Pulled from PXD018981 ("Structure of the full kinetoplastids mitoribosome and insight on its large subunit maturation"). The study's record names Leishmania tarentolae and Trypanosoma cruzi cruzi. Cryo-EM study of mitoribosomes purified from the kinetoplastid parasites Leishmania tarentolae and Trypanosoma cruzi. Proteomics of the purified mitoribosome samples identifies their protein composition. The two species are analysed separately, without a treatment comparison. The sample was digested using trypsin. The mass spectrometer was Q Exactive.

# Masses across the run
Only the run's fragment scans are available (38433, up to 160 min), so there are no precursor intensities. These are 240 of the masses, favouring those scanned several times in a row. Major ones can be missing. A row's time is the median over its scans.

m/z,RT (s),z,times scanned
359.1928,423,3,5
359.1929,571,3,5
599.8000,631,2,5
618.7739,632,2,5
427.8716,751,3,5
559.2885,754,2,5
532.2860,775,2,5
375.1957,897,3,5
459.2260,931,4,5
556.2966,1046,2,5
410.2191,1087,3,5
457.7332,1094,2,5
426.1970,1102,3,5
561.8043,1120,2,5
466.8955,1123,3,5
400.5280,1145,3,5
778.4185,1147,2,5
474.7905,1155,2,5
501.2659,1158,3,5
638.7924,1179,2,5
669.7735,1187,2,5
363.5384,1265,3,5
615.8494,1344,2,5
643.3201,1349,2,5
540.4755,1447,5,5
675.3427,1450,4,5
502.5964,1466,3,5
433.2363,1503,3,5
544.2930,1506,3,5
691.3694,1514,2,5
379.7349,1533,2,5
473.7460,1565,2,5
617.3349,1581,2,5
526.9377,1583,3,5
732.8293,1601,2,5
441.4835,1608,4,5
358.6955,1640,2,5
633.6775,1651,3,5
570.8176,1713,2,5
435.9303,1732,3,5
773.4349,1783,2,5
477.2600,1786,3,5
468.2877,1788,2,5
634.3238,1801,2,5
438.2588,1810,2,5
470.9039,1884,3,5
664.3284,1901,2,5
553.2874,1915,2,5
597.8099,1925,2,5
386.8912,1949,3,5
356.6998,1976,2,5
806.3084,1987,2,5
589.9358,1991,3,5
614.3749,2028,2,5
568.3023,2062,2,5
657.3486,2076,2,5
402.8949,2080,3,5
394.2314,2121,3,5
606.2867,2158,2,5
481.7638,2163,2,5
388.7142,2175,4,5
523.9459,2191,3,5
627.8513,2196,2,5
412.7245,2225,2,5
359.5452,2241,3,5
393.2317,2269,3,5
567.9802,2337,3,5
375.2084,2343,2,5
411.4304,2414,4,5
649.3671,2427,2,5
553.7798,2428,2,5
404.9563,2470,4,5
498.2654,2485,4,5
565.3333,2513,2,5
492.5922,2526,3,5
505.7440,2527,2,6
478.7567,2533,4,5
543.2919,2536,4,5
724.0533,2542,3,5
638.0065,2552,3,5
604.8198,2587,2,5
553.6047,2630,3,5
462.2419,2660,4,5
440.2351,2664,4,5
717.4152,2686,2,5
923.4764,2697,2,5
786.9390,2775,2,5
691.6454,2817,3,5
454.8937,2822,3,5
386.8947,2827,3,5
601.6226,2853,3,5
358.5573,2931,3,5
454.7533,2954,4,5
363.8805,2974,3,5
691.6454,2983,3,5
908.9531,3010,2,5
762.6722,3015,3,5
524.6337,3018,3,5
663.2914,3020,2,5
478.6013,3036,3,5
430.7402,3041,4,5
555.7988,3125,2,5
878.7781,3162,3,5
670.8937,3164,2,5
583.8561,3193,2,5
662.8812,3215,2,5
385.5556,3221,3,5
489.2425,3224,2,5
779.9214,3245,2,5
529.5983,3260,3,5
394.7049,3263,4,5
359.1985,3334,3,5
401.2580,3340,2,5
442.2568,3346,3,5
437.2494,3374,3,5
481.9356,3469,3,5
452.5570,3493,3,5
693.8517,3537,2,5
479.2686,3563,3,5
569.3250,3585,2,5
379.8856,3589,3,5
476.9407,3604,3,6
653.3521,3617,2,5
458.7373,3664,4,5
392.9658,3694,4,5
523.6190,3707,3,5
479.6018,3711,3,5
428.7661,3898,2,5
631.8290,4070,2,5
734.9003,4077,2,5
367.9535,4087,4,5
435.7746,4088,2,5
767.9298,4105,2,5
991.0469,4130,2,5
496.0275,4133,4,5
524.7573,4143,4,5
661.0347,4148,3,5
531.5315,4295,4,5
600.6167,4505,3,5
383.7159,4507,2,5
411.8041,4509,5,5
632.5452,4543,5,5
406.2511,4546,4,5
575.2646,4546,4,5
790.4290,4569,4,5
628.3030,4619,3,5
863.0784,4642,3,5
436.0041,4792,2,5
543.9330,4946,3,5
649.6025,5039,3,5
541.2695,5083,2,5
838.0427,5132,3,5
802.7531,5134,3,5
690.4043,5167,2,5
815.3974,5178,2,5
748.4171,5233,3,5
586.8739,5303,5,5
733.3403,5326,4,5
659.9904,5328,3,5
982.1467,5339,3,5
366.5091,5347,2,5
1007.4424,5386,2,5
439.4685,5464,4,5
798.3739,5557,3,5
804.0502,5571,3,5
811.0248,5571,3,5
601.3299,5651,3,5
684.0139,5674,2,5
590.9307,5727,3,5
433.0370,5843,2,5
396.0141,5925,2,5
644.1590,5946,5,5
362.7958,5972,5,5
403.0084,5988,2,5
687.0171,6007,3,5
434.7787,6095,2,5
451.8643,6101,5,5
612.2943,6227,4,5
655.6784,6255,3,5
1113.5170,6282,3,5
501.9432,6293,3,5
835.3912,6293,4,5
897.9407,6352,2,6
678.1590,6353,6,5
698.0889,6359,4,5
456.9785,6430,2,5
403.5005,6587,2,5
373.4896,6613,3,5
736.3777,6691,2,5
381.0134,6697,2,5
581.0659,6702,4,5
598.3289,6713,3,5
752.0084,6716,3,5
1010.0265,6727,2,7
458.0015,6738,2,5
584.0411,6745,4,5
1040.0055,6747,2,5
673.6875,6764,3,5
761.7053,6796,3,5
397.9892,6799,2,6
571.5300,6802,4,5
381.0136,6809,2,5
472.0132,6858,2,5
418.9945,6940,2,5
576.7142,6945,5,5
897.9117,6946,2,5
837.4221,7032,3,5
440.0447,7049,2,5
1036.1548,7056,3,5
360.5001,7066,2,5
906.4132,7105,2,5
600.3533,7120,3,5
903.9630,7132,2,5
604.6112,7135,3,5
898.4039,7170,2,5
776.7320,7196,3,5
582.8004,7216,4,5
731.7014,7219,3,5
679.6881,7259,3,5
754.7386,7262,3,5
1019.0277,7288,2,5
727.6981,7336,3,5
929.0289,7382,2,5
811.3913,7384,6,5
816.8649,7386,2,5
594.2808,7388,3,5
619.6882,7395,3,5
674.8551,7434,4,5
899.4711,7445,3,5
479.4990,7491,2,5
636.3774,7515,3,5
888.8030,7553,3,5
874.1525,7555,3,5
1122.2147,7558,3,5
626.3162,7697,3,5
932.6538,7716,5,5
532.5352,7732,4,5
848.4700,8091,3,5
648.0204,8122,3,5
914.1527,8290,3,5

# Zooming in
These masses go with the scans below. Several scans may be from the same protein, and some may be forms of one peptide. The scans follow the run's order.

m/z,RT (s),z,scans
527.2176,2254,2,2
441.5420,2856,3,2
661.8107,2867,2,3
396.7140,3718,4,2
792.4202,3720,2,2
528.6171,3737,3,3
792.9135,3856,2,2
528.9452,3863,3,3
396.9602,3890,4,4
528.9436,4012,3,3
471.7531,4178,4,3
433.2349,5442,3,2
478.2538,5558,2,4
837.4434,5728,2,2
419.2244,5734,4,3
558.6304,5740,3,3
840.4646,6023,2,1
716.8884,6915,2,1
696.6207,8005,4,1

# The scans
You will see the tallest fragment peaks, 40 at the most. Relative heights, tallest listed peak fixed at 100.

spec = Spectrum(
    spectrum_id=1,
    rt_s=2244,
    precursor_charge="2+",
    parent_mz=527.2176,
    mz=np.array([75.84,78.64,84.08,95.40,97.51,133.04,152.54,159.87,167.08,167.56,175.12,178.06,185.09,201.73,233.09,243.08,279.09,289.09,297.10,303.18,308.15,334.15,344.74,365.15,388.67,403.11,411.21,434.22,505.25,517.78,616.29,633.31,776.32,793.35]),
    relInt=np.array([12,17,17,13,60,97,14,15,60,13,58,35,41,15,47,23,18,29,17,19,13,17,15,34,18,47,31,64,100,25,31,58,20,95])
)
Peptide call: EMC(+57.02)QAMQR
Conf.: 0.99
Could also be: none
Marked peaks:
| m/z | ion |
|---|---|
| 133.04 | immonium C(cam) |
| 175.12 | y1 |
| 233.09 | a2 |
| 243.08 | b2-18 |
| 289.09 | int. C(+57.02)Q |
| 303.18 | y2 |
| 403.11 | b3-18 |
| 434.22 | y3 |
| 505.25 | y4 |
| 616.29 | y5-17 |
| 633.31 | y5 |
| 776.32 | y6-17 |
| 793.35 | y6 |

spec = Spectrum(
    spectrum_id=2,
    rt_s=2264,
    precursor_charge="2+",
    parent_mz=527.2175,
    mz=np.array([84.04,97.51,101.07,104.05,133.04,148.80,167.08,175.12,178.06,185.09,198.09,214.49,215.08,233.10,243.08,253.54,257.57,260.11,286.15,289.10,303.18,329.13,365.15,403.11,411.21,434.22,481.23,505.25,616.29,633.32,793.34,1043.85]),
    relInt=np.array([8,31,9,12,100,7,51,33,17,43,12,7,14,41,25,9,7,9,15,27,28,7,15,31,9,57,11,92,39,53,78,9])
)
The same precursor as scan 1 and at about the same time. The peaks in common include that scan's y1, y2, y3, y4, y5 and y6.
Peptide call: EMC(+57.02)QAMQR
Conf.: 0.99
Could also be: none
Marked peaks:
| m/z | ion |
|---|---|
| 84.04 | immonium E-18 |
| 101.07 | immonium Q |
| 104.05 | immonium M |
| 133.04 | immonium C(cam) |
| 175.12 | y1 |
| 233.10 | a2 |
| 243.08 | b2-18 |
| 260.11 | int. MQ |
| 286.15 | y2-17 |
| 289.10 | int. C(+57.02)Q |
| 303.18 | y2 |
| 403.11 | b3-18 |
| 434.22 | y3 |
| 505.25 | y4 |
| 616.29 | y5-17 |
| 633.32 | y5 |
| 793.34 | y6 |

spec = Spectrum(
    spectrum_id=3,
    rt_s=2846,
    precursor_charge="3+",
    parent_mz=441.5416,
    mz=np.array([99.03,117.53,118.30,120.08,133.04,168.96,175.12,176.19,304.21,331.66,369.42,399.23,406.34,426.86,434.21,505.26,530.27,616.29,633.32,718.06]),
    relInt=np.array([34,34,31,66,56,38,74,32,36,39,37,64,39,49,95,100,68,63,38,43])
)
Compared with scan 1, the neutral mass is about 269.18 Da heavier. Recurring here: scan 1's y1, y3, y4 and y5.
Peptide call: IREMC(+57.02)QAMQR
Conf.: 0.99
Could also be: none
Marked peaks:
| m/z | ion |
|---|---|
| 133.04 | immonium C(cam) |
| 175.12 | y1 |
| 399.23 | b3 |
| 434.21 | y3 |
| 505.26 | y4 |
| 530.27 | b4 |
| 616.29 | y5-17 |
| 633.32 | y5 |

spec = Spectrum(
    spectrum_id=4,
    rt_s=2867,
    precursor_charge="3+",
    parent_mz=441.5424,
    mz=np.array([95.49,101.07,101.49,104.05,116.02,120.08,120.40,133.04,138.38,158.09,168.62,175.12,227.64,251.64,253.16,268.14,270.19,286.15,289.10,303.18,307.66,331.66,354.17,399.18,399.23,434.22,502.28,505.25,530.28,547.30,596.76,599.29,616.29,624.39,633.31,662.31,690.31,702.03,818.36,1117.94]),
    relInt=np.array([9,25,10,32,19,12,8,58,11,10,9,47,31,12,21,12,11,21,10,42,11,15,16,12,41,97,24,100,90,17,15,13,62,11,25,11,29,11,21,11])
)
The same precursor as scan 3 and at about the same time. Recurring here: scan 3's b3, b4, y1, y3, y4 and y5.
Peptide call: IREMC(+57.02)QAMQR
Conf.: 0.99
Could also be: none
Marked peaks:
| m/z | ion |
|---|---|
| 101.07 | immonium Q |
| 104.05 | immonium M |
| 133.04 | immonium C(cam) |
| 158.09 | y1-17 |
| 175.12 | y1 |
| 253.16 | b2-17 |
| 270.19 | b2 |
| 286.15 | y2-17 |
| 289.10 | int. C(+57.02)Q |
| 303.18 | y2 |
| 399.23 | b3 |
| 434.22 | y3 |
| 502.28 | a4 |
| 505.25 | y4 |
| 530.28 | b4 |
| 596.76 | y9-17^2+ |
| 616.29 | y5-17 |
| 633.31 | y5 |
| 662.31 | a5 |
| 690.31 | b5 |
| 818.36 | b6 |

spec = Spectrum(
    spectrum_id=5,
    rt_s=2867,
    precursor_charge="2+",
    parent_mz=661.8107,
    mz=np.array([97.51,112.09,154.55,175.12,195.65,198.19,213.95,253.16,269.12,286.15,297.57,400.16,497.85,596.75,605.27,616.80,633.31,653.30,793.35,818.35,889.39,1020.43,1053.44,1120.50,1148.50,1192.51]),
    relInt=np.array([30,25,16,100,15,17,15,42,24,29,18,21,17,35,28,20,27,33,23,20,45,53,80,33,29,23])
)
The same neutral mass as scan 4, at another charge and at about the same time. Shared peaks include that scan's b6, y1 and y5.
Peptide call: IREMC(+57.02)QAMQR
Conf.: 0.99
Could also be: none
Marked peaks:
| m/z | ion |
|---|---|
| 112.09 | immonium R-17 |
| 175.12 | y1 |
| 253.16 | b2-17 |
| 286.15 | y2-17 |
| 596.75 | y9-17^2+ |
| 605.27 | y9^2+ |
| 633.31 | y5 |
| 653.30 | parent-17^2+ |
| 793.35 | y6 |
| 818.35 | b6 |
| 889.39 | b7 |
| 1020.43 | b8 |
| 1053.44 | y8 |
| 1120.50 | a9 |
| 1148.50 | b9 |
| 1192.51 | y9-17 |

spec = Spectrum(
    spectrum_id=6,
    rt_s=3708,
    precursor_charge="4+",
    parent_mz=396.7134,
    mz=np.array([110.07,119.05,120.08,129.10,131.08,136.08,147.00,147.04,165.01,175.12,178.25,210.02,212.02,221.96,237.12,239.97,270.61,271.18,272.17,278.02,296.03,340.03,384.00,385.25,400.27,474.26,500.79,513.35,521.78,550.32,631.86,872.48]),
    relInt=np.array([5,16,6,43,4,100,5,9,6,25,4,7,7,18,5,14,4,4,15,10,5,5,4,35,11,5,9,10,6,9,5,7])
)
Peptide call: YGTYVKNNMLKPR
Conf.: 0.99
Could also be: none
Marked peaks:
| m/z | ion |
|---|---|
| 136.08 | immonium Y |
| 175.12 | y1 |
| 272.17 | y2 |
| 400.27 | y3 |
| 474.26 | y12^3+ |
| 500.79 | y8^2+ |
| 513.35 | y4 |
| 550.32 | y9^2+ |
| 631.86 | y10^2+ |
| 872.48 | y7 |

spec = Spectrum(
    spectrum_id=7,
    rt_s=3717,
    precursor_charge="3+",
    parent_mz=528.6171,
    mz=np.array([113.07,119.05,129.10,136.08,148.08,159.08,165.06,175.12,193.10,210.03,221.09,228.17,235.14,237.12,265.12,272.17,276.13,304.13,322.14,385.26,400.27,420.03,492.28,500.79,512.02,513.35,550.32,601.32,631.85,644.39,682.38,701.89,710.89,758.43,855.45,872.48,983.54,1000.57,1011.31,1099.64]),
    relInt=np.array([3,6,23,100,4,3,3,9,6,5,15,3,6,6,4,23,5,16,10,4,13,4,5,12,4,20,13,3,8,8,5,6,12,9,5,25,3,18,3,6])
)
The same neutral mass as scan 6, in a different charge state and at about the same time. The peaks in common include scan 6's y1, y2, y3, y4, y7, y8^2+, y9^2+ and y10^2+.
Peptide call: YGTYVKNNMLKPR
Conf.: 0.99
Could also be: none
Marked peaks:
| m/z | ion |
|---|---|
| 136.08 | immonium Y |
| 159.08 | int. GT |
| 175.12 | y1 |
| 193.10 | a2 |
| 221.09 | b2 |
| 228.17 | int. VK |
| 237.12 | int. TY-28 |
| 265.12 | int. TY |
| 272.17 | y2 |
| 304.13 | b3-18 |
| 322.14 | b3 |
| 400.27 | y3 |
| 492.28 | y8-17^2+ |
| 500.79 | y8^2+ |
| 513.35 | y4 |
| 550.32 | y9^2+ |
| 631.85 | y10^2+ |
| 644.39 | y5 |
| 682.38 | y11^2+ |
| 701.89 | y12-18^2+ |
| 710.89 | y12^2+ |
| 758.43 | y6 |
| 855.45 | y7-17 |
| 872.48 | y7 |
| 983.54 | y8-17 |
| 1000.57 | y8 |
| 1099.64 | y9 |

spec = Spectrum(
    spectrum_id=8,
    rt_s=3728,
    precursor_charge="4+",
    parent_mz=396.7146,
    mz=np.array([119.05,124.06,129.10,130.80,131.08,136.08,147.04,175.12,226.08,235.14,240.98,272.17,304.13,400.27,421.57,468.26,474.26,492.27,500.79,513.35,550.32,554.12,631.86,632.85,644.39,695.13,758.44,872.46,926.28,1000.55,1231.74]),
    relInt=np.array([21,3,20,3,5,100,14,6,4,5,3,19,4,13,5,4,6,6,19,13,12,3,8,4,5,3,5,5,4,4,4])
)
Same neutral mass as scan 7, in a different charge state and at about the same time. Shared peaks include that scan's y2, y3, y4, y5, y6, y8^2+, y9^2+ and y10^2+.
Peptide call: YGTYVKNNMLKPR
Conf.: 0.99
Could also be: none
Marked peaks:
| m/z | ion |
|---|---|
| 136.08 | immonium Y |
| 175.12 | y1 |
| 272.17 | y2 |
| 304.13 | b3-18 |
| 400.27 | y3 |
| 421.57 | y10^3+ |
| 474.26 | y12^3+ |
| 492.27 | y8-17^2+ |
| 500.79 | y8^2+ |
| 513.35 | y4 |
| 550.32 | y9^2+ |
| 631.86 | y10^2+ |
| 644.39 | y5 |
| 758.44 | y6 |

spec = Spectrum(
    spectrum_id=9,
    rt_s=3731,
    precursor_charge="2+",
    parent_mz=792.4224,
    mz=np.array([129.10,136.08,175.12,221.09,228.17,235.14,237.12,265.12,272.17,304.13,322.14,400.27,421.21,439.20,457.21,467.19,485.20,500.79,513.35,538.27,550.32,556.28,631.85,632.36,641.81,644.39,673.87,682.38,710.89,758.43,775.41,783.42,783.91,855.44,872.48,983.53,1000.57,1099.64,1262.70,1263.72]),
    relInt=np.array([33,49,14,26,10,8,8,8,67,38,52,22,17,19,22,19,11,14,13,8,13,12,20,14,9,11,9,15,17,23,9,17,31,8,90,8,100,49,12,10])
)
The same neutral mass as scan 7, at another charge and at about the same time. Shared peaks include scan 7's y6, y7, y8, y8^2+, y9, y9^2+, y11^2+ and y12^2+.
Peptide call: YGTYVKNNMLKPR
Conf.: 0.99
Could also be: none
Marked peaks:
| m/z | ion |
|---|---|
| 136.08 | immonium Y |
| 175.12 | y1 |
| 221.09 | b2 |
| 228.17 | int. VK |
| 237.12 | int. TY-28 |
| 265.12 | int. TY |
| 272.17 | y2 |
| 304.13 | b3-18 |
| 322.14 | b3 |
| 400.27 | y3 |
| 421.21 | int. GTYV |
| 457.21 | a4 |
| 467.19 | b4-18 |
| 485.20 | b4 |
| 500.79 | y8^2+ |
| 513.35 | y4 |
| 550.32 | y9^2+ |
| 644.39 | y5 |
| 673.87 | y11-17^2+ |
| 682.38 | y11^2+ |
| 710.89 | y12^2+ |
| 758.43 | y6 |
| 783.42 | parent-18^2+ |
| 783.91 | parent-17^2+ |
| 855.44 | y7-17 |
| 872.48 | y7 |
| 1000.57 | y8 |
| 1099.64 | y9 |
| 1262.70 | y10 |

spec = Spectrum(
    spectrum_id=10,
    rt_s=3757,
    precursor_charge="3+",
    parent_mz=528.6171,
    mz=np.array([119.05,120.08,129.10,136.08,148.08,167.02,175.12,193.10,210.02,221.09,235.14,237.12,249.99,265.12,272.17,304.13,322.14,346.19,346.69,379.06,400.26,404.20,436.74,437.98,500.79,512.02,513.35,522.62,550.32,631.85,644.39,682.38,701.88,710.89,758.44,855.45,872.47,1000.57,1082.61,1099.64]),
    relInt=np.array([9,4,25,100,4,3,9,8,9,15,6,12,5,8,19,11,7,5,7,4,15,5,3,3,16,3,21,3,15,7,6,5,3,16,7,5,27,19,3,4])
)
The same precursor as scan 7. The peaks in common include scan 7's y7, y8, y8^2+, y9, y9^2+, y10^2+, y11^2+ and y12^2+.
Peptide call: YGTYVKNNMLKPR
Conf.: 0.99
Could also be: none
Marked peaks:
| m/z | ion |
|---|---|
| 136.08 | immonium Y |
| 175.12 | y1 |
| 193.10 | a2 |
| 221.09 | b2 |
| 237.12 | int. TY-28 |
| 265.12 | int. TY |
| 272.17 | y2 |
| 304.13 | b3-18 |
| 322.14 | b3 |
| 400.26 | y3 |
| 436.74 | y7^2+ |
| 500.79 | y8^2+ |
| 513.35 | y4 |
| 522.62 | parent-18^3+ |
| 550.32 | y9^2+ |
| 631.85 | y10^2+ |
| 644.39 | y5 |
| 682.38 | y11^2+ |
| 701.88 | y12-18^2+ |
| 710.89 | y12^2+ |
| 758.44 | y6 |
| 855.45 | y7-17 |
| 872.47 | y7 |
| 1000.57 | y8 |
| 1082.61 | y9-17 |
| 1099.64 | y9 |

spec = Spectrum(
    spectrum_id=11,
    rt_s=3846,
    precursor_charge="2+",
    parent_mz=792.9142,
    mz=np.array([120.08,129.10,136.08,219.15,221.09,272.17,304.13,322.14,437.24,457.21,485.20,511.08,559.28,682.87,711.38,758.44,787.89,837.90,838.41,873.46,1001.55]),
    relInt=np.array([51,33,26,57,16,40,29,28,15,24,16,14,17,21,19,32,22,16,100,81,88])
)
Against scan 9, the neutral mass is about 0.98 Da heavier. Recurring here: that scan's b2, b3, b4, y2 and y6. Shifted by that mass, divided by the ion's charge: scan 9's y7 to 873.46, y8 to 1001.55, y11^2+ to 682.87, y12^2+ to 711.38.
Peptide call: YGTYVKN(+0.98)NMLKPR
Conf.: 0.90
Could also be: YGTYVKNN(+0.98)MLKPR (prob. 0.05)
Marked peaks, taking the likeliest candidate:
| m/z | ion |
|---|---|
| 136.08 | immonium Y |
| 221.09 | b2 |
| 272.17 | y2 |
| 304.13 | b3-18 |
| 322.14 | b3 |
| 437.24 | y7^2+ |
| 457.21 | a4 |
| 485.20 | b4 |
| 682.87 | y11^2+ |
| 711.38 | y12^2+ |
| 758.44 | y6 |
| 873.46 | y7 |
| 1001.55 | y8 |

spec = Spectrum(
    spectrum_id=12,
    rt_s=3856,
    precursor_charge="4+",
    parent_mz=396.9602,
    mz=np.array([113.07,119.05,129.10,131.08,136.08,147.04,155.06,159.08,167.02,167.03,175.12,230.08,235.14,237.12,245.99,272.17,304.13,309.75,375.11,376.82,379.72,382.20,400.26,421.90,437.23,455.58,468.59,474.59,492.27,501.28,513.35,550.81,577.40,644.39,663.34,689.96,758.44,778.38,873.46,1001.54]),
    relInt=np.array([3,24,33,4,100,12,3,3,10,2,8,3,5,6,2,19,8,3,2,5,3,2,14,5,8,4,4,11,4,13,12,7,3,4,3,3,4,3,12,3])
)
The same neutral mass as scan 11, at another charge and at about the same time. The peaks in common include scan 11's y2, y6, y7, y7^2+ and y8.
Peptide call: YGTYVKN(+0.98)NMLKPR
Conf.: 0.98
Could also be: none
Marked peaks:
| m/z | ion |
|---|---|
| 131.08 | int. GT-28 |
| 136.08 | immonium Y |
| 159.08 | int. GT |
| 175.12 | y1 |
| 230.08 | int. N(+0.98)N |
| 272.17 | y2 |
| 304.13 | b3-18 |
| 379.72 | y6^2+ |
| 400.26 | y3 |
| 421.90 | y10^3+ |
| 437.23 | y7^2+ |
| 455.58 | y11^3+ |
| 474.59 | y12^3+ |
| 501.28 | y8^2+ |
| 513.35 | y4 |
| 550.81 | y9^2+ |
| 644.39 | y5 |
| 758.44 | y6 |
| 873.46 | y7 |
| 1001.54 | y8 |

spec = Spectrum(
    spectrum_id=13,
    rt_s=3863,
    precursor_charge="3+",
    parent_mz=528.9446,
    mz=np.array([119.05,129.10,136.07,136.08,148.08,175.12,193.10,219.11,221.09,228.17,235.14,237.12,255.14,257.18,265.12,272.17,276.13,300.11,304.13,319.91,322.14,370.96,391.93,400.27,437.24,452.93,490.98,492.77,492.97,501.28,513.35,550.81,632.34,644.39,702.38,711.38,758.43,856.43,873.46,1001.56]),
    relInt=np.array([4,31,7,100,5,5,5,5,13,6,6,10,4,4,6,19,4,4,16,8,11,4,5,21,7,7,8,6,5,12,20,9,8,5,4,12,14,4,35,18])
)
The same neutral mass as scan 12, at another charge and at about the same time. Recurring here: scan 12's y4, y5, y6, y7, y7^2+, y8, y8^2+ and y9^2+.
Peptide call: YGTYVKN(+0.98)NMLKPR
Conf.: 0.98
Could also be: none
Marked peaks:
| m/z | ion |
|---|---|
| 136.08 | immonium Y |
| 175.12 | y1 |
| 193.10 | a2 |
| 221.09 | b2 |
| 228.17 | int. VK |
| 237.12 | int. TY-28 |
| 255.14 | y2-17 |
| 257.18 | y4^2+ |
| 265.12 | int. TY |
| 272.17 | y2 |
| 304.13 | b3-18 |
| 322.14 | b3 |
| 400.27 | y3 |
| 437.24 | y7^2+ |
| 492.77 | y8-17^2+ |
| 501.28 | y8^2+ |
| 513.35 | y4 |
| 550.81 | y9^2+ |
| 632.34 | y10^2+ |
| 644.39 | y5 |
| 702.38 | y12-18^2+ |
| 711.38 | y12^2+ |
| 758.43 | y6 |
| 856.43 | y7-17 |
| 873.46 | y7 |
| 1001.56 | y8 |

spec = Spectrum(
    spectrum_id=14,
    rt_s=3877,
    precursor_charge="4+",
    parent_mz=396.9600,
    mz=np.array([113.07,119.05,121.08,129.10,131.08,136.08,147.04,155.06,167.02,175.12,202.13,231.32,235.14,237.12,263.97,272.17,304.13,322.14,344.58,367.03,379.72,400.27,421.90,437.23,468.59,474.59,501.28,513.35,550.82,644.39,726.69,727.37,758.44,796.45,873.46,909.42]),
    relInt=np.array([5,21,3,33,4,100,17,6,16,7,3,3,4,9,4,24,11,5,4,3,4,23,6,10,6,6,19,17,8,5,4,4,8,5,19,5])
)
The same precursor as scan 12 and at about the same time. The peaks in common include that scan's y6, y6^2+, y7, y7^2+, y8^2+, y9^2+, y10^3+ and y12^3+.
Peptide call: YGTYVKN(+0.98)NMLKPR
Conf.: 0.95
Could also be: none
Marked peaks:
| m/z | ion |
|---|---|
| 136.08 | immonium Y |
| 175.12 | y1 |
| 272.17 | y2 |
| 304.13 | b3-18 |
| 322.14 | b3 |
| 379.72 | y6^2+ |
| 400.27 | y3 |
| 421.90 | y10^3+ |
| 437.23 | y7^2+ |
| 474.59 | y12^3+ |
| 501.28 | y8^2+ |
| 513.35 | y4 |
| 550.82 | y9^2+ |
| 644.39 | y5 |
| 758.44 | y6 |
| 873.46 | y7 |

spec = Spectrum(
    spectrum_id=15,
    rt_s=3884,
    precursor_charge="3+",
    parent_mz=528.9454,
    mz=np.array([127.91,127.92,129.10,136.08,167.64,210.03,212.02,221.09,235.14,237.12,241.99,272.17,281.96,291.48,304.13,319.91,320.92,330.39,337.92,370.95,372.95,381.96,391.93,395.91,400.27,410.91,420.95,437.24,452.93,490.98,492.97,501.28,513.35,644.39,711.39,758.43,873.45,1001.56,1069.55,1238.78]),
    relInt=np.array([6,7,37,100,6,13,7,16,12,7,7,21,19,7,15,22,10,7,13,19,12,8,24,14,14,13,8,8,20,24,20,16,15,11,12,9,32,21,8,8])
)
The same neutral mass as scan 11, at another charge. The peaks in common include scan 11's b2, y2, y6, y7, y7^2+, y8 and y12^2+.
Peptide call: YGTYVKN(+0.98)NMLKPR
Conf.: 0.95
Could also be: none
Marked peaks:
| m/z | ion |
|---|---|
| 136.08 | immonium Y |
| 221.09 | b2 |
| 272.17 | y2 |
| 304.13 | b3-18 |
| 400.27 | y3 |
| 437.24 | y7^2+ |
| 501.28 | y8^2+ |
| 513.35 | y4 |
| 644.39 | y5 |
| 711.39 | y12^2+ |
| 758.43 | y6 |
| 873.45 | y7 |
| 1001.56 | y8 |

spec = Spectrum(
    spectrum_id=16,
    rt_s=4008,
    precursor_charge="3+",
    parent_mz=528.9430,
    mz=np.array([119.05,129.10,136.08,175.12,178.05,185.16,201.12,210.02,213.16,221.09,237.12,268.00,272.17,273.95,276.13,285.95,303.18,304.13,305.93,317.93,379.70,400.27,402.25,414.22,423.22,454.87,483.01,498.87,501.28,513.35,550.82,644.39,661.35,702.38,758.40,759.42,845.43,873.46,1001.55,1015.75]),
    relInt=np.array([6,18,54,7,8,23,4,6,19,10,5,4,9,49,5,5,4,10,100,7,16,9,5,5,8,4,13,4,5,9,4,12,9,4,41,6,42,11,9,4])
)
Same neutral mass as scan 14, at another charge, but 2 min later. A modification may sit on another residue here, which would move the fragments between the two sites. Recurring here: that scan's y1, y2, y3, y4, y5, y7, y8^2+ and y9^2+.
Peptide call: YGTYVKNN(+0.98)MLKPR
Conf.: 0.95
Could also be: none
Marked peaks:
| m/z | ion |
|---|---|
| 136.08 | immonium Y |
| 175.12 | y1 |
| 221.09 | b2 |
| 272.17 | y2 |
| 304.13 | b3-18 |
| 400.27 | y3 |
| 501.28 | y8^2+ |
| 513.35 | y4 |
| 550.82 | y9^2+ |
| 644.39 | y5 |
| 702.38 | y12-18^2+ |
| 759.42 | y6 |
| 873.46 | y7 |
| 1001.55 | y8 |

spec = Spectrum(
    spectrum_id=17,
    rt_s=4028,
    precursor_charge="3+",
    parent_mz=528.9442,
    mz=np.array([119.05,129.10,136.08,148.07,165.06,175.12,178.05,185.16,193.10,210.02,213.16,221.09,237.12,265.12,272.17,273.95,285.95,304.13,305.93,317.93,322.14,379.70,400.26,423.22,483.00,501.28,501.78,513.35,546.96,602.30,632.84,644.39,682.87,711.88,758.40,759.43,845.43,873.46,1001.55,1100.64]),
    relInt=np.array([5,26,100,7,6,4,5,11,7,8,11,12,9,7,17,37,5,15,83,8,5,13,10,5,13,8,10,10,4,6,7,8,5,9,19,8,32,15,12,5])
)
Same neutral mass as scan 14, at another charge, but 3 min later. A modification may sit on another residue here, which would move the fragments between the two sites. The peaks in common include scan 14's b3, y1, y2, y3, y4, y5, y7 and y8^2+.
Peptide call: YGTYVKNN(+0.98)MLKPR
Conf.: 0.85
Could also be: YGTYVKN(+0.98)NMLKPR (prob. 0.15)
Marked peaks, taking the likeliest candidate:
| m/z | ion |
|---|---|
| 136.08 | immonium Y |
| 175.12 | y1 |
| 193.10 | a2 |
| 221.09 | b2 |
| 237.12 | int. TY-28 |
| 265.12 | int. TY |
| 272.17 | y2 |
| 304.13 | b3-18 |
| 322.14 | b3 |
| 400.26 | y3 |
| 501.28 | y8^2+ |
| 501.78 | y8^2+ isotope |
| 513.35 | y4 |
| 644.39 | y5 |
| 682.87 | y11^2+ |
| 759.43 | y6 |
| 873.46 | y7 |
| 1001.55 | y8 |
| 1100.64 | y9 |

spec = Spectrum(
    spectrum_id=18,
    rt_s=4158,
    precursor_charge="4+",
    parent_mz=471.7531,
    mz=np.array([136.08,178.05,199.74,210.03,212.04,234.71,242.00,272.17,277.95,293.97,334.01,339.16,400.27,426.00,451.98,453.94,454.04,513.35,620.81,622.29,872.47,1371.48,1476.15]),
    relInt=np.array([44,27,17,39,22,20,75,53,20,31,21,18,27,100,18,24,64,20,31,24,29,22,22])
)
Compared with scan 9, the neutral mass is about 300.15 Da heavier. Recurring here: that scan's y2, y3, y4 and y7. Moved by the same mass: scan 9's b3 to 622.29 (b6 here).
Peptide call: SGRYGTYVKNNMLKPR
Conf.: 0.90
Could also be: none
Marked peaks:
| m/z | ion |
|---|---|
| 136.08 | immonium Y |
| 272.17 | y2 |
| 400.27 | y3 |
| 513.35 | y4 |
| 620.81 | b11^2+ |
| 622.29 | b6 |
| 872.47 | y7 |

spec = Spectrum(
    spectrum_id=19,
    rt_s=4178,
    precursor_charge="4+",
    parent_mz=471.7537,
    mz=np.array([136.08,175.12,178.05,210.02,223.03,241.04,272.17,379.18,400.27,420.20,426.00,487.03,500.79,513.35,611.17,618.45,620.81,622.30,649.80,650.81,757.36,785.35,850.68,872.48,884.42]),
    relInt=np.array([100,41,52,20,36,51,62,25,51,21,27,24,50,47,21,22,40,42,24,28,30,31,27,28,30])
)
Same precursor as scan 18 and at about the same time. The peaks in common include scan 18's b6, b11^2+, y2, y3, y4 and y7.
Peptide call: SGRYGTYVKNNMLKPR
Conf.: 0.99
Could also be: none
Marked peaks:
| m/z | ion |
|---|---|
| 136.08 | immonium Y |
| 175.12 | y1 |
| 272.17 | y2 |
| 400.27 | y3 |
| 500.79 | y8^2+ |
| 513.35 | y4 |
| 620.81 | b11^2+ |
| 622.30 | b6 |
| 757.36 | a7 |
| 785.35 | b7 |
| 872.48 | y7 |
| 884.42 | b8 |

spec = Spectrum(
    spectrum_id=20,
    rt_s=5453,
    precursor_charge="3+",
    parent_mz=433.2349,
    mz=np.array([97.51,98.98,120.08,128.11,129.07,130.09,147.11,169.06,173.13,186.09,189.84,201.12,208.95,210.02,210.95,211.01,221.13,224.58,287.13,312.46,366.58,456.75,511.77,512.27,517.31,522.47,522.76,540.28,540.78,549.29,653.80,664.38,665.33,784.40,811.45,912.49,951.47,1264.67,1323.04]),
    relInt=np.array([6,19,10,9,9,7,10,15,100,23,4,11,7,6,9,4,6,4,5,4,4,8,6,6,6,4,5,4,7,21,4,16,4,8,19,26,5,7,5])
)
Peptide call: SLGQTFFRVDK
Conf.: 0.99
Could also be: none
Marked peaks:
| m/z | ion |
|---|---|
| 120.08 | immonium F |
| 130.09 | y1-17 |
| 147.11 | y1 |
| 173.13 | a2 |
| 186.09 | int. GQ |
| 201.12 | b2 |
| 287.13 | int. GQT |
| 456.75 | y7^2+ |
| 511.77 | y8-18^2+ |
| 512.27 | y8-18^2+ isotope |
| 517.31 | y4 |
| 540.28 | y9-18^2+ |
| 540.78 | y9-17^2+ |
| 549.29 | y9^2+ |
| 664.38 | y5 |
| 811.45 | y6 |
| 912.49 | y7 |

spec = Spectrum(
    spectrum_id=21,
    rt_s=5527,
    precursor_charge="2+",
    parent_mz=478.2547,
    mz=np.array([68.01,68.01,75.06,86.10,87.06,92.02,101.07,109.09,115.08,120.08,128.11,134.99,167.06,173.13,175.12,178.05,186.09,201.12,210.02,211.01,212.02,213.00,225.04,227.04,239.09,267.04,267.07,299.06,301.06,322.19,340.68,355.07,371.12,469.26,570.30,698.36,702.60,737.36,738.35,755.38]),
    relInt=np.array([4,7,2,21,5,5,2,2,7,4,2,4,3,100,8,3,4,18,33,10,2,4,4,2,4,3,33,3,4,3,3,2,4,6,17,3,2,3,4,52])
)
Relative to scan 20, this peptide measures about 342.19 Da lighter. The peaks in common include scan 20's b2. Moved by the same mass: that scan's y4 to 175.12 (y1 here), y5 to 322.19 (y2 here), y6 to 469.26 (y3 here), y7 to 570.30 (y4 here).
Peptide call: SLGQTFFR
Conf.: 0.99
Could also be: none
Marked peaks:
| m/z | ion |
|---|---|
| 86.10 | immonium L/I |
| 101.07 | immonium Q |
| 120.08 | immonium F |
| 173.13 | a2 |
| 175.12 | y1 |
| 186.09 | int. GQ |
| 201.12 | b2 |
| 322.19 | y2 |
| 340.68 | y5-18^2+ |
| 469.26 | y3 |
| 570.30 | y4 |
| 698.36 | y5 |
| 738.35 | y6-17 |
| 755.38 | y6 |

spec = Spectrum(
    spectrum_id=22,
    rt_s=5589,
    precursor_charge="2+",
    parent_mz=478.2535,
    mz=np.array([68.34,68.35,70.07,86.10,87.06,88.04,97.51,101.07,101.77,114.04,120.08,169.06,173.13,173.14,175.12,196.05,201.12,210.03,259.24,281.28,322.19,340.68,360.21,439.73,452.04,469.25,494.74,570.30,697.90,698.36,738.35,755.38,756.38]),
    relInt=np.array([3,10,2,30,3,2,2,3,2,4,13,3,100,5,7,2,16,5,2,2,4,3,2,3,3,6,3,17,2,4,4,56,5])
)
The same precursor as scan 21. The peaks in common include that scan's b2, y1, y2, y3, y4, y5 and y6.
Peptide call: SLGQTFFR
Conf.: 0.99
Could also be: none
Marked peaks:
| m/z | ion |
|---|---|
| 86.10 | immonium L/I |
| 101.07 | immonium Q |
| 120.08 | immonium F |
| 173.13 | a2 |
| 175.12 | y1 |
| 201.12 | b2 |
| 322.19 | y2 |
| 340.68 | y5-18^2+ |
| 469.25 | y3 |
| 570.30 | y4 |
| 698.36 | y5 |
| 738.35 | y6-17 |
| 755.38 | y6 |

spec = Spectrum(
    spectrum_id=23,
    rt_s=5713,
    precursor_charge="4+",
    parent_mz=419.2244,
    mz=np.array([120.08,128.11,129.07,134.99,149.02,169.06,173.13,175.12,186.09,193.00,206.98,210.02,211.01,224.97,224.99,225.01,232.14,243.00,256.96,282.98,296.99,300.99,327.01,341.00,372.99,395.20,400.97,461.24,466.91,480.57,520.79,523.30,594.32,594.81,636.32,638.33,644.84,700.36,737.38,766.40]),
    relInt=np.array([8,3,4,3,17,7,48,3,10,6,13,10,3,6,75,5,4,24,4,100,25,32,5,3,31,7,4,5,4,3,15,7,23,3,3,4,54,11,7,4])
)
Peptide call: SLGQTFFRVDKYGR
Conf.: 0.99
Could also be: none
Marked peaks:
| m/z | ion |
|---|---|
| 120.08 | immonium F |
| 173.13 | a2 |
| 175.12 | y1 |
| 232.14 | y2 |
| 395.20 | y3 |
| 520.79 | y8^2+ |
| 523.30 | y4 |
| 594.32 | y9^2+ |
| 636.32 | y10-17^2+ |
| 638.33 | y5 |
| 644.84 | y10^2+ |
| 700.36 | y11-17^2+ |

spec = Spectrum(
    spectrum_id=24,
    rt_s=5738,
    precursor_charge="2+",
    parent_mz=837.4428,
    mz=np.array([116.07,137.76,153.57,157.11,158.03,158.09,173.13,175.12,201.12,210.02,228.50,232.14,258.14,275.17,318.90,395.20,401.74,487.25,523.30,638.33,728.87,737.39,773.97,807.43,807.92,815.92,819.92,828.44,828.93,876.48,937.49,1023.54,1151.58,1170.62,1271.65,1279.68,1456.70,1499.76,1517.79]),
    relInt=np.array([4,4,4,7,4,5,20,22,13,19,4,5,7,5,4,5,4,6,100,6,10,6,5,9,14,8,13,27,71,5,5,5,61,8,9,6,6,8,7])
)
Same neutral mass as scan 23, at another charge and at about the same time. Shared peaks include that scan's y1, y2, y3, y4 and y5.
Peptide call: SLGQTFFRVDKYGR
Conf.: 0.99
Could also be: none
Marked peaks:
| m/z | ion |
|---|---|
| 157.11 | y1-18 |
| 158.09 | y1-17 |
| 173.13 | a2 |
| 175.12 | y1 |
| 201.12 | b2 |
| 232.14 | y2 |
| 258.14 | b3 |
| 395.20 | y3 |
| 487.25 | b5 |
| 523.30 | y4 |
| 638.33 | y5 |
| 728.87 | y12-17^2+ |
| 737.39 | y6 |
| 828.44 | parent-18^2+ |
| 828.93 | parent-17^2+ |
| 876.48 | y7-17 |
| 937.49 | b8 |
| 1023.54 | y8-17 |
| 1151.58 | b10 |
| 1170.62 | y9-17 |
| 1271.65 | y10-17 |
| 1279.68 | b11 |
| 1499.76 | b13 |

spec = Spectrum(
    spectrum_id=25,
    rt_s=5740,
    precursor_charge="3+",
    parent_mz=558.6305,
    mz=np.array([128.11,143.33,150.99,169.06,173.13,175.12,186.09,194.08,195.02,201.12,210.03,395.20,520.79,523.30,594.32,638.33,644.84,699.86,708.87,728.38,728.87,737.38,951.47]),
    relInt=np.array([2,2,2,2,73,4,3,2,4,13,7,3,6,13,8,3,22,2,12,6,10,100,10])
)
The same neutral mass as scan 23, in a different charge state and at about the same time. Shared peaks include scan 23's y1, y3, y4, y5, y8^2+, y9^2+ and y10^2+.
Peptide call: SLGQTFFRVDKYGR
Conf.: 0.98
Could also be: none
Marked peaks:
| m/z | ion |
|---|---|
| 173.13 | a2 |
| 175.12 | y1 |
| 186.09 | int. GQ |
| 201.12 | b2 |
| 395.20 | y3 |
| 520.79 | y8^2+ |
| 523.30 | y4 |
| 594.32 | y9^2+ |
| 638.33 | y5 |
| 644.84 | y10^2+ |
| 699.86 | y11-18^2+ |
| 708.87 | y11^2+ |
| 728.38 | y12-18^2+ |
| 728.87 | y12-17^2+ |

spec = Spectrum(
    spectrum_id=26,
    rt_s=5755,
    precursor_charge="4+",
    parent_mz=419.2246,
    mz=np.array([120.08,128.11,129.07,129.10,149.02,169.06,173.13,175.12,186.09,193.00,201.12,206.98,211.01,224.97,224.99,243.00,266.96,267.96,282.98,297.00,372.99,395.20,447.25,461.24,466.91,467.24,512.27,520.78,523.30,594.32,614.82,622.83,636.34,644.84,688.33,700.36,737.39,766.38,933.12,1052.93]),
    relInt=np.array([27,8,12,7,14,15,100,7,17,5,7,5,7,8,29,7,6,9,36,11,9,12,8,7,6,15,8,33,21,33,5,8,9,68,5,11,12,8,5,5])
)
Same neutral mass as scan 25, at another charge and at about the same time. Recurring here: that scan's b2, y1, y3, y4, y8^2+, y9^2+ and y10^2+.
Peptide call: SLGQTFFRVDKYGR
Conf.: 0.99
Could also be: none
Marked peaks:
| m/z | ion |
|---|---|
| 120.08 | immonium F |
| 173.13 | a2 |
| 175.12 | y1 |
| 186.09 | int. GQ |
| 201.12 | b2 |
| 395.20 | y3 |
| 447.25 | y7^2+ |
| 512.27 | y8-17^2+ |
| 520.78 | y8^2+ |
| 523.30 | y4 |
| 594.32 | y9^2+ |
| 636.34 | y10-17^2+ |
| 644.84 | y10^2+ |
| 700.36 | y11-17^2+ |
| 737.39 | y6 |

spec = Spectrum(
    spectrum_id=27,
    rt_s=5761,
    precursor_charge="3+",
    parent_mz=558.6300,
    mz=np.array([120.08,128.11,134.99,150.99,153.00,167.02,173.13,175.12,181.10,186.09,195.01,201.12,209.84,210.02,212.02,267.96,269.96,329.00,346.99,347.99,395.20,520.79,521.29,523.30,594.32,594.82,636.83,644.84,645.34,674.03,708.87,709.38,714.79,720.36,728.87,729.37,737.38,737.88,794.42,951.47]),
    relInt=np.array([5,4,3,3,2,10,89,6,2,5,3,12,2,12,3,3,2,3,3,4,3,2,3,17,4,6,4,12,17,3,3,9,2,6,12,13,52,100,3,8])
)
The same neutral mass as scan 23, at another charge. Shared peaks include scan 23's y1, y3, y4, y8^2+, y9^2+ and y10^2+.
Peptide call: SLGQTFFRVDKYGR
Conf.: 0.99
Could also be: none
Marked peaks:
| m/z | ion |
|---|---|
| 120.08 | immonium F |
| 173.13 | a2 |
| 175.12 | y1 |
| 186.09 | int. GQ |
| 201.12 | b2 |
| 395.20 | y3 |
| 520.79 | y8^2+ |
| 521.29 | y8^2+ isotope |
| 523.30 | y4 |
| 594.32 | y9^2+ |
| 644.84 | y10^2+ |
| 645.34 | y10^2+ isotope |
| 708.87 | y11^2+ |
| 720.36 | y6-17 |
| 728.87 | y12-17^2+ |
| 729.37 | y12-17^2+ isotope |
| 737.38 | y6 |

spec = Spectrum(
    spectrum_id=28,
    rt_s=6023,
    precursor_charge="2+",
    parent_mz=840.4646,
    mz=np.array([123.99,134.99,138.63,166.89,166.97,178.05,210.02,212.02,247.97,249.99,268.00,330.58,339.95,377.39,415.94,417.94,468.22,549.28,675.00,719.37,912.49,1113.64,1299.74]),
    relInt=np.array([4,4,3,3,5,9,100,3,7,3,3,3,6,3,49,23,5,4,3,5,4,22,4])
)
Peptide call: GSVHSVPLALPYVQGR
Conf.: 0.90
Could also be: none
Marked peaks:
| m/z | ion |
|---|---|
| 468.22 | b5 |
| 549.28 | b6-18 |
| 719.37 | y6 |
| 1113.64 | y10 |
| 1299.74 | y12 |

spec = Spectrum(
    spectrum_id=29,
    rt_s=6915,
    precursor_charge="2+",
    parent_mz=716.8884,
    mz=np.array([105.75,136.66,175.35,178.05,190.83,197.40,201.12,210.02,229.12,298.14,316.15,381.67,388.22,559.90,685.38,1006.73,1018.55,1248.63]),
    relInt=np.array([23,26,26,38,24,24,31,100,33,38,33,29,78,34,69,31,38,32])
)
Peptide call: EVSVSFVPSLPSGK
Conf.: 0.90
Could also be: none
Marked peaks:
| m/z | ion |
|---|---|
| 201.12 | a2 |
| 229.12 | b2 |
| 298.14 | b3-18 |
| 316.15 | b3 |
| 388.22 | y4 |
| 685.38 | y7 |
| 1018.55 | y10 |

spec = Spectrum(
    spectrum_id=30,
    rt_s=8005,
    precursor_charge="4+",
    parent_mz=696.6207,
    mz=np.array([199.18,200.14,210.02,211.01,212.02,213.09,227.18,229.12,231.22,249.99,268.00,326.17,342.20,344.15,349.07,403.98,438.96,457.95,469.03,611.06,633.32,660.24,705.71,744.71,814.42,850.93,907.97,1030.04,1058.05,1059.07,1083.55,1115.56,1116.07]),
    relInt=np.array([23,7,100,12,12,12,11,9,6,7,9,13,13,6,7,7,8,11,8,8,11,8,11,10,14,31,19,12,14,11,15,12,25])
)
Peptide call: unknown

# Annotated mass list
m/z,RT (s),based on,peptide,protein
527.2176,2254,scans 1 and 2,EMC(+57.02)QAMQR,Uncharacterized protein (A0A7J6Y765)
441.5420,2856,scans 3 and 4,IREMC(+57.02)QAMQR,Uncharacterized protein (A0A7J6Y765)
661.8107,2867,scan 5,IREMC(+57.02)QAMQR,Uncharacterized protein (A0A7J6Y765)
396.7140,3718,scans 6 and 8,YGTYVKNNMLKPR,Uncharacterized protein (A0A7J6Y765)
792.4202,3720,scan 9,YGTYVKNNMLKPR,Uncharacterized protein (A0A7J6Y765)
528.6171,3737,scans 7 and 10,YGTYVKNNMLKPR,Uncharacterized protein (A0A7J6Y765)
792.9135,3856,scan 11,YGTYVKN(+0.98)NMLKPR (site uncertain),Uncharacterized protein (A0A7J6Y765)
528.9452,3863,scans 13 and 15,YGTYVKN(+0.98)NMLKPR,Uncharacterized protein (A0A7J6Y765)
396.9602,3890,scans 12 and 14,YGTYVKN(+0.98)NMLKPR,Uncharacterized protein (A0A7J6Y765)
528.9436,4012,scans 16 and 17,YGTYVKNN(+0.98)MLKPR,Uncharacterized protein (A0A7J6Y765)
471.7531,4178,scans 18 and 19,SGRYGTYVKNNMLKPR,Uncharacterized protein (A0A7J6Y765)
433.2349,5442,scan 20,SLGQTFFRVDK,Uncharacterized protein (A0A7J6Y765)
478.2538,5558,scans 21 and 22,SLGQTFFR,Uncharacterized protein (A0A7J6Y765)
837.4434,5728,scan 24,SLGQTFFRVDKYGR,Uncharacterized protein (A0A7J6Y765)
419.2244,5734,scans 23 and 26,SLGQTFFRVDKYGR,Uncharacterized protein (A0A7J6Y765)
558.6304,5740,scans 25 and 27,SLGQTFFRVDKYGR,Uncharacterized protein (A0A7J6Y765)
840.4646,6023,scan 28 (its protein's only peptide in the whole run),GSVHSVPLALPYVQGR,CRIB domain-containing protein (A0A7J6Y6I5) (rests on one peptide)
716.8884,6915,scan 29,EVSVSFVPSLPSGK,Uncharacterized protein (A0A7J6Y765)
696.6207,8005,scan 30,unlabelled,-

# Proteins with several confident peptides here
- Scans 1, 2, 3, 4, 5, 6, 7, 8, 9, 10, 11, 12, 13, 14, 15, 16, 17, 18, 19, 20, 21, 22, 23, 24, 25, 26, 27 and 29: 8 peptides of Uncharacterized protein (ECC02_004567, A0A7J6Y765, Trypanosoma cruzi). These scans cover residues 273-282, 302-315 and 344-373 of its 376 residues.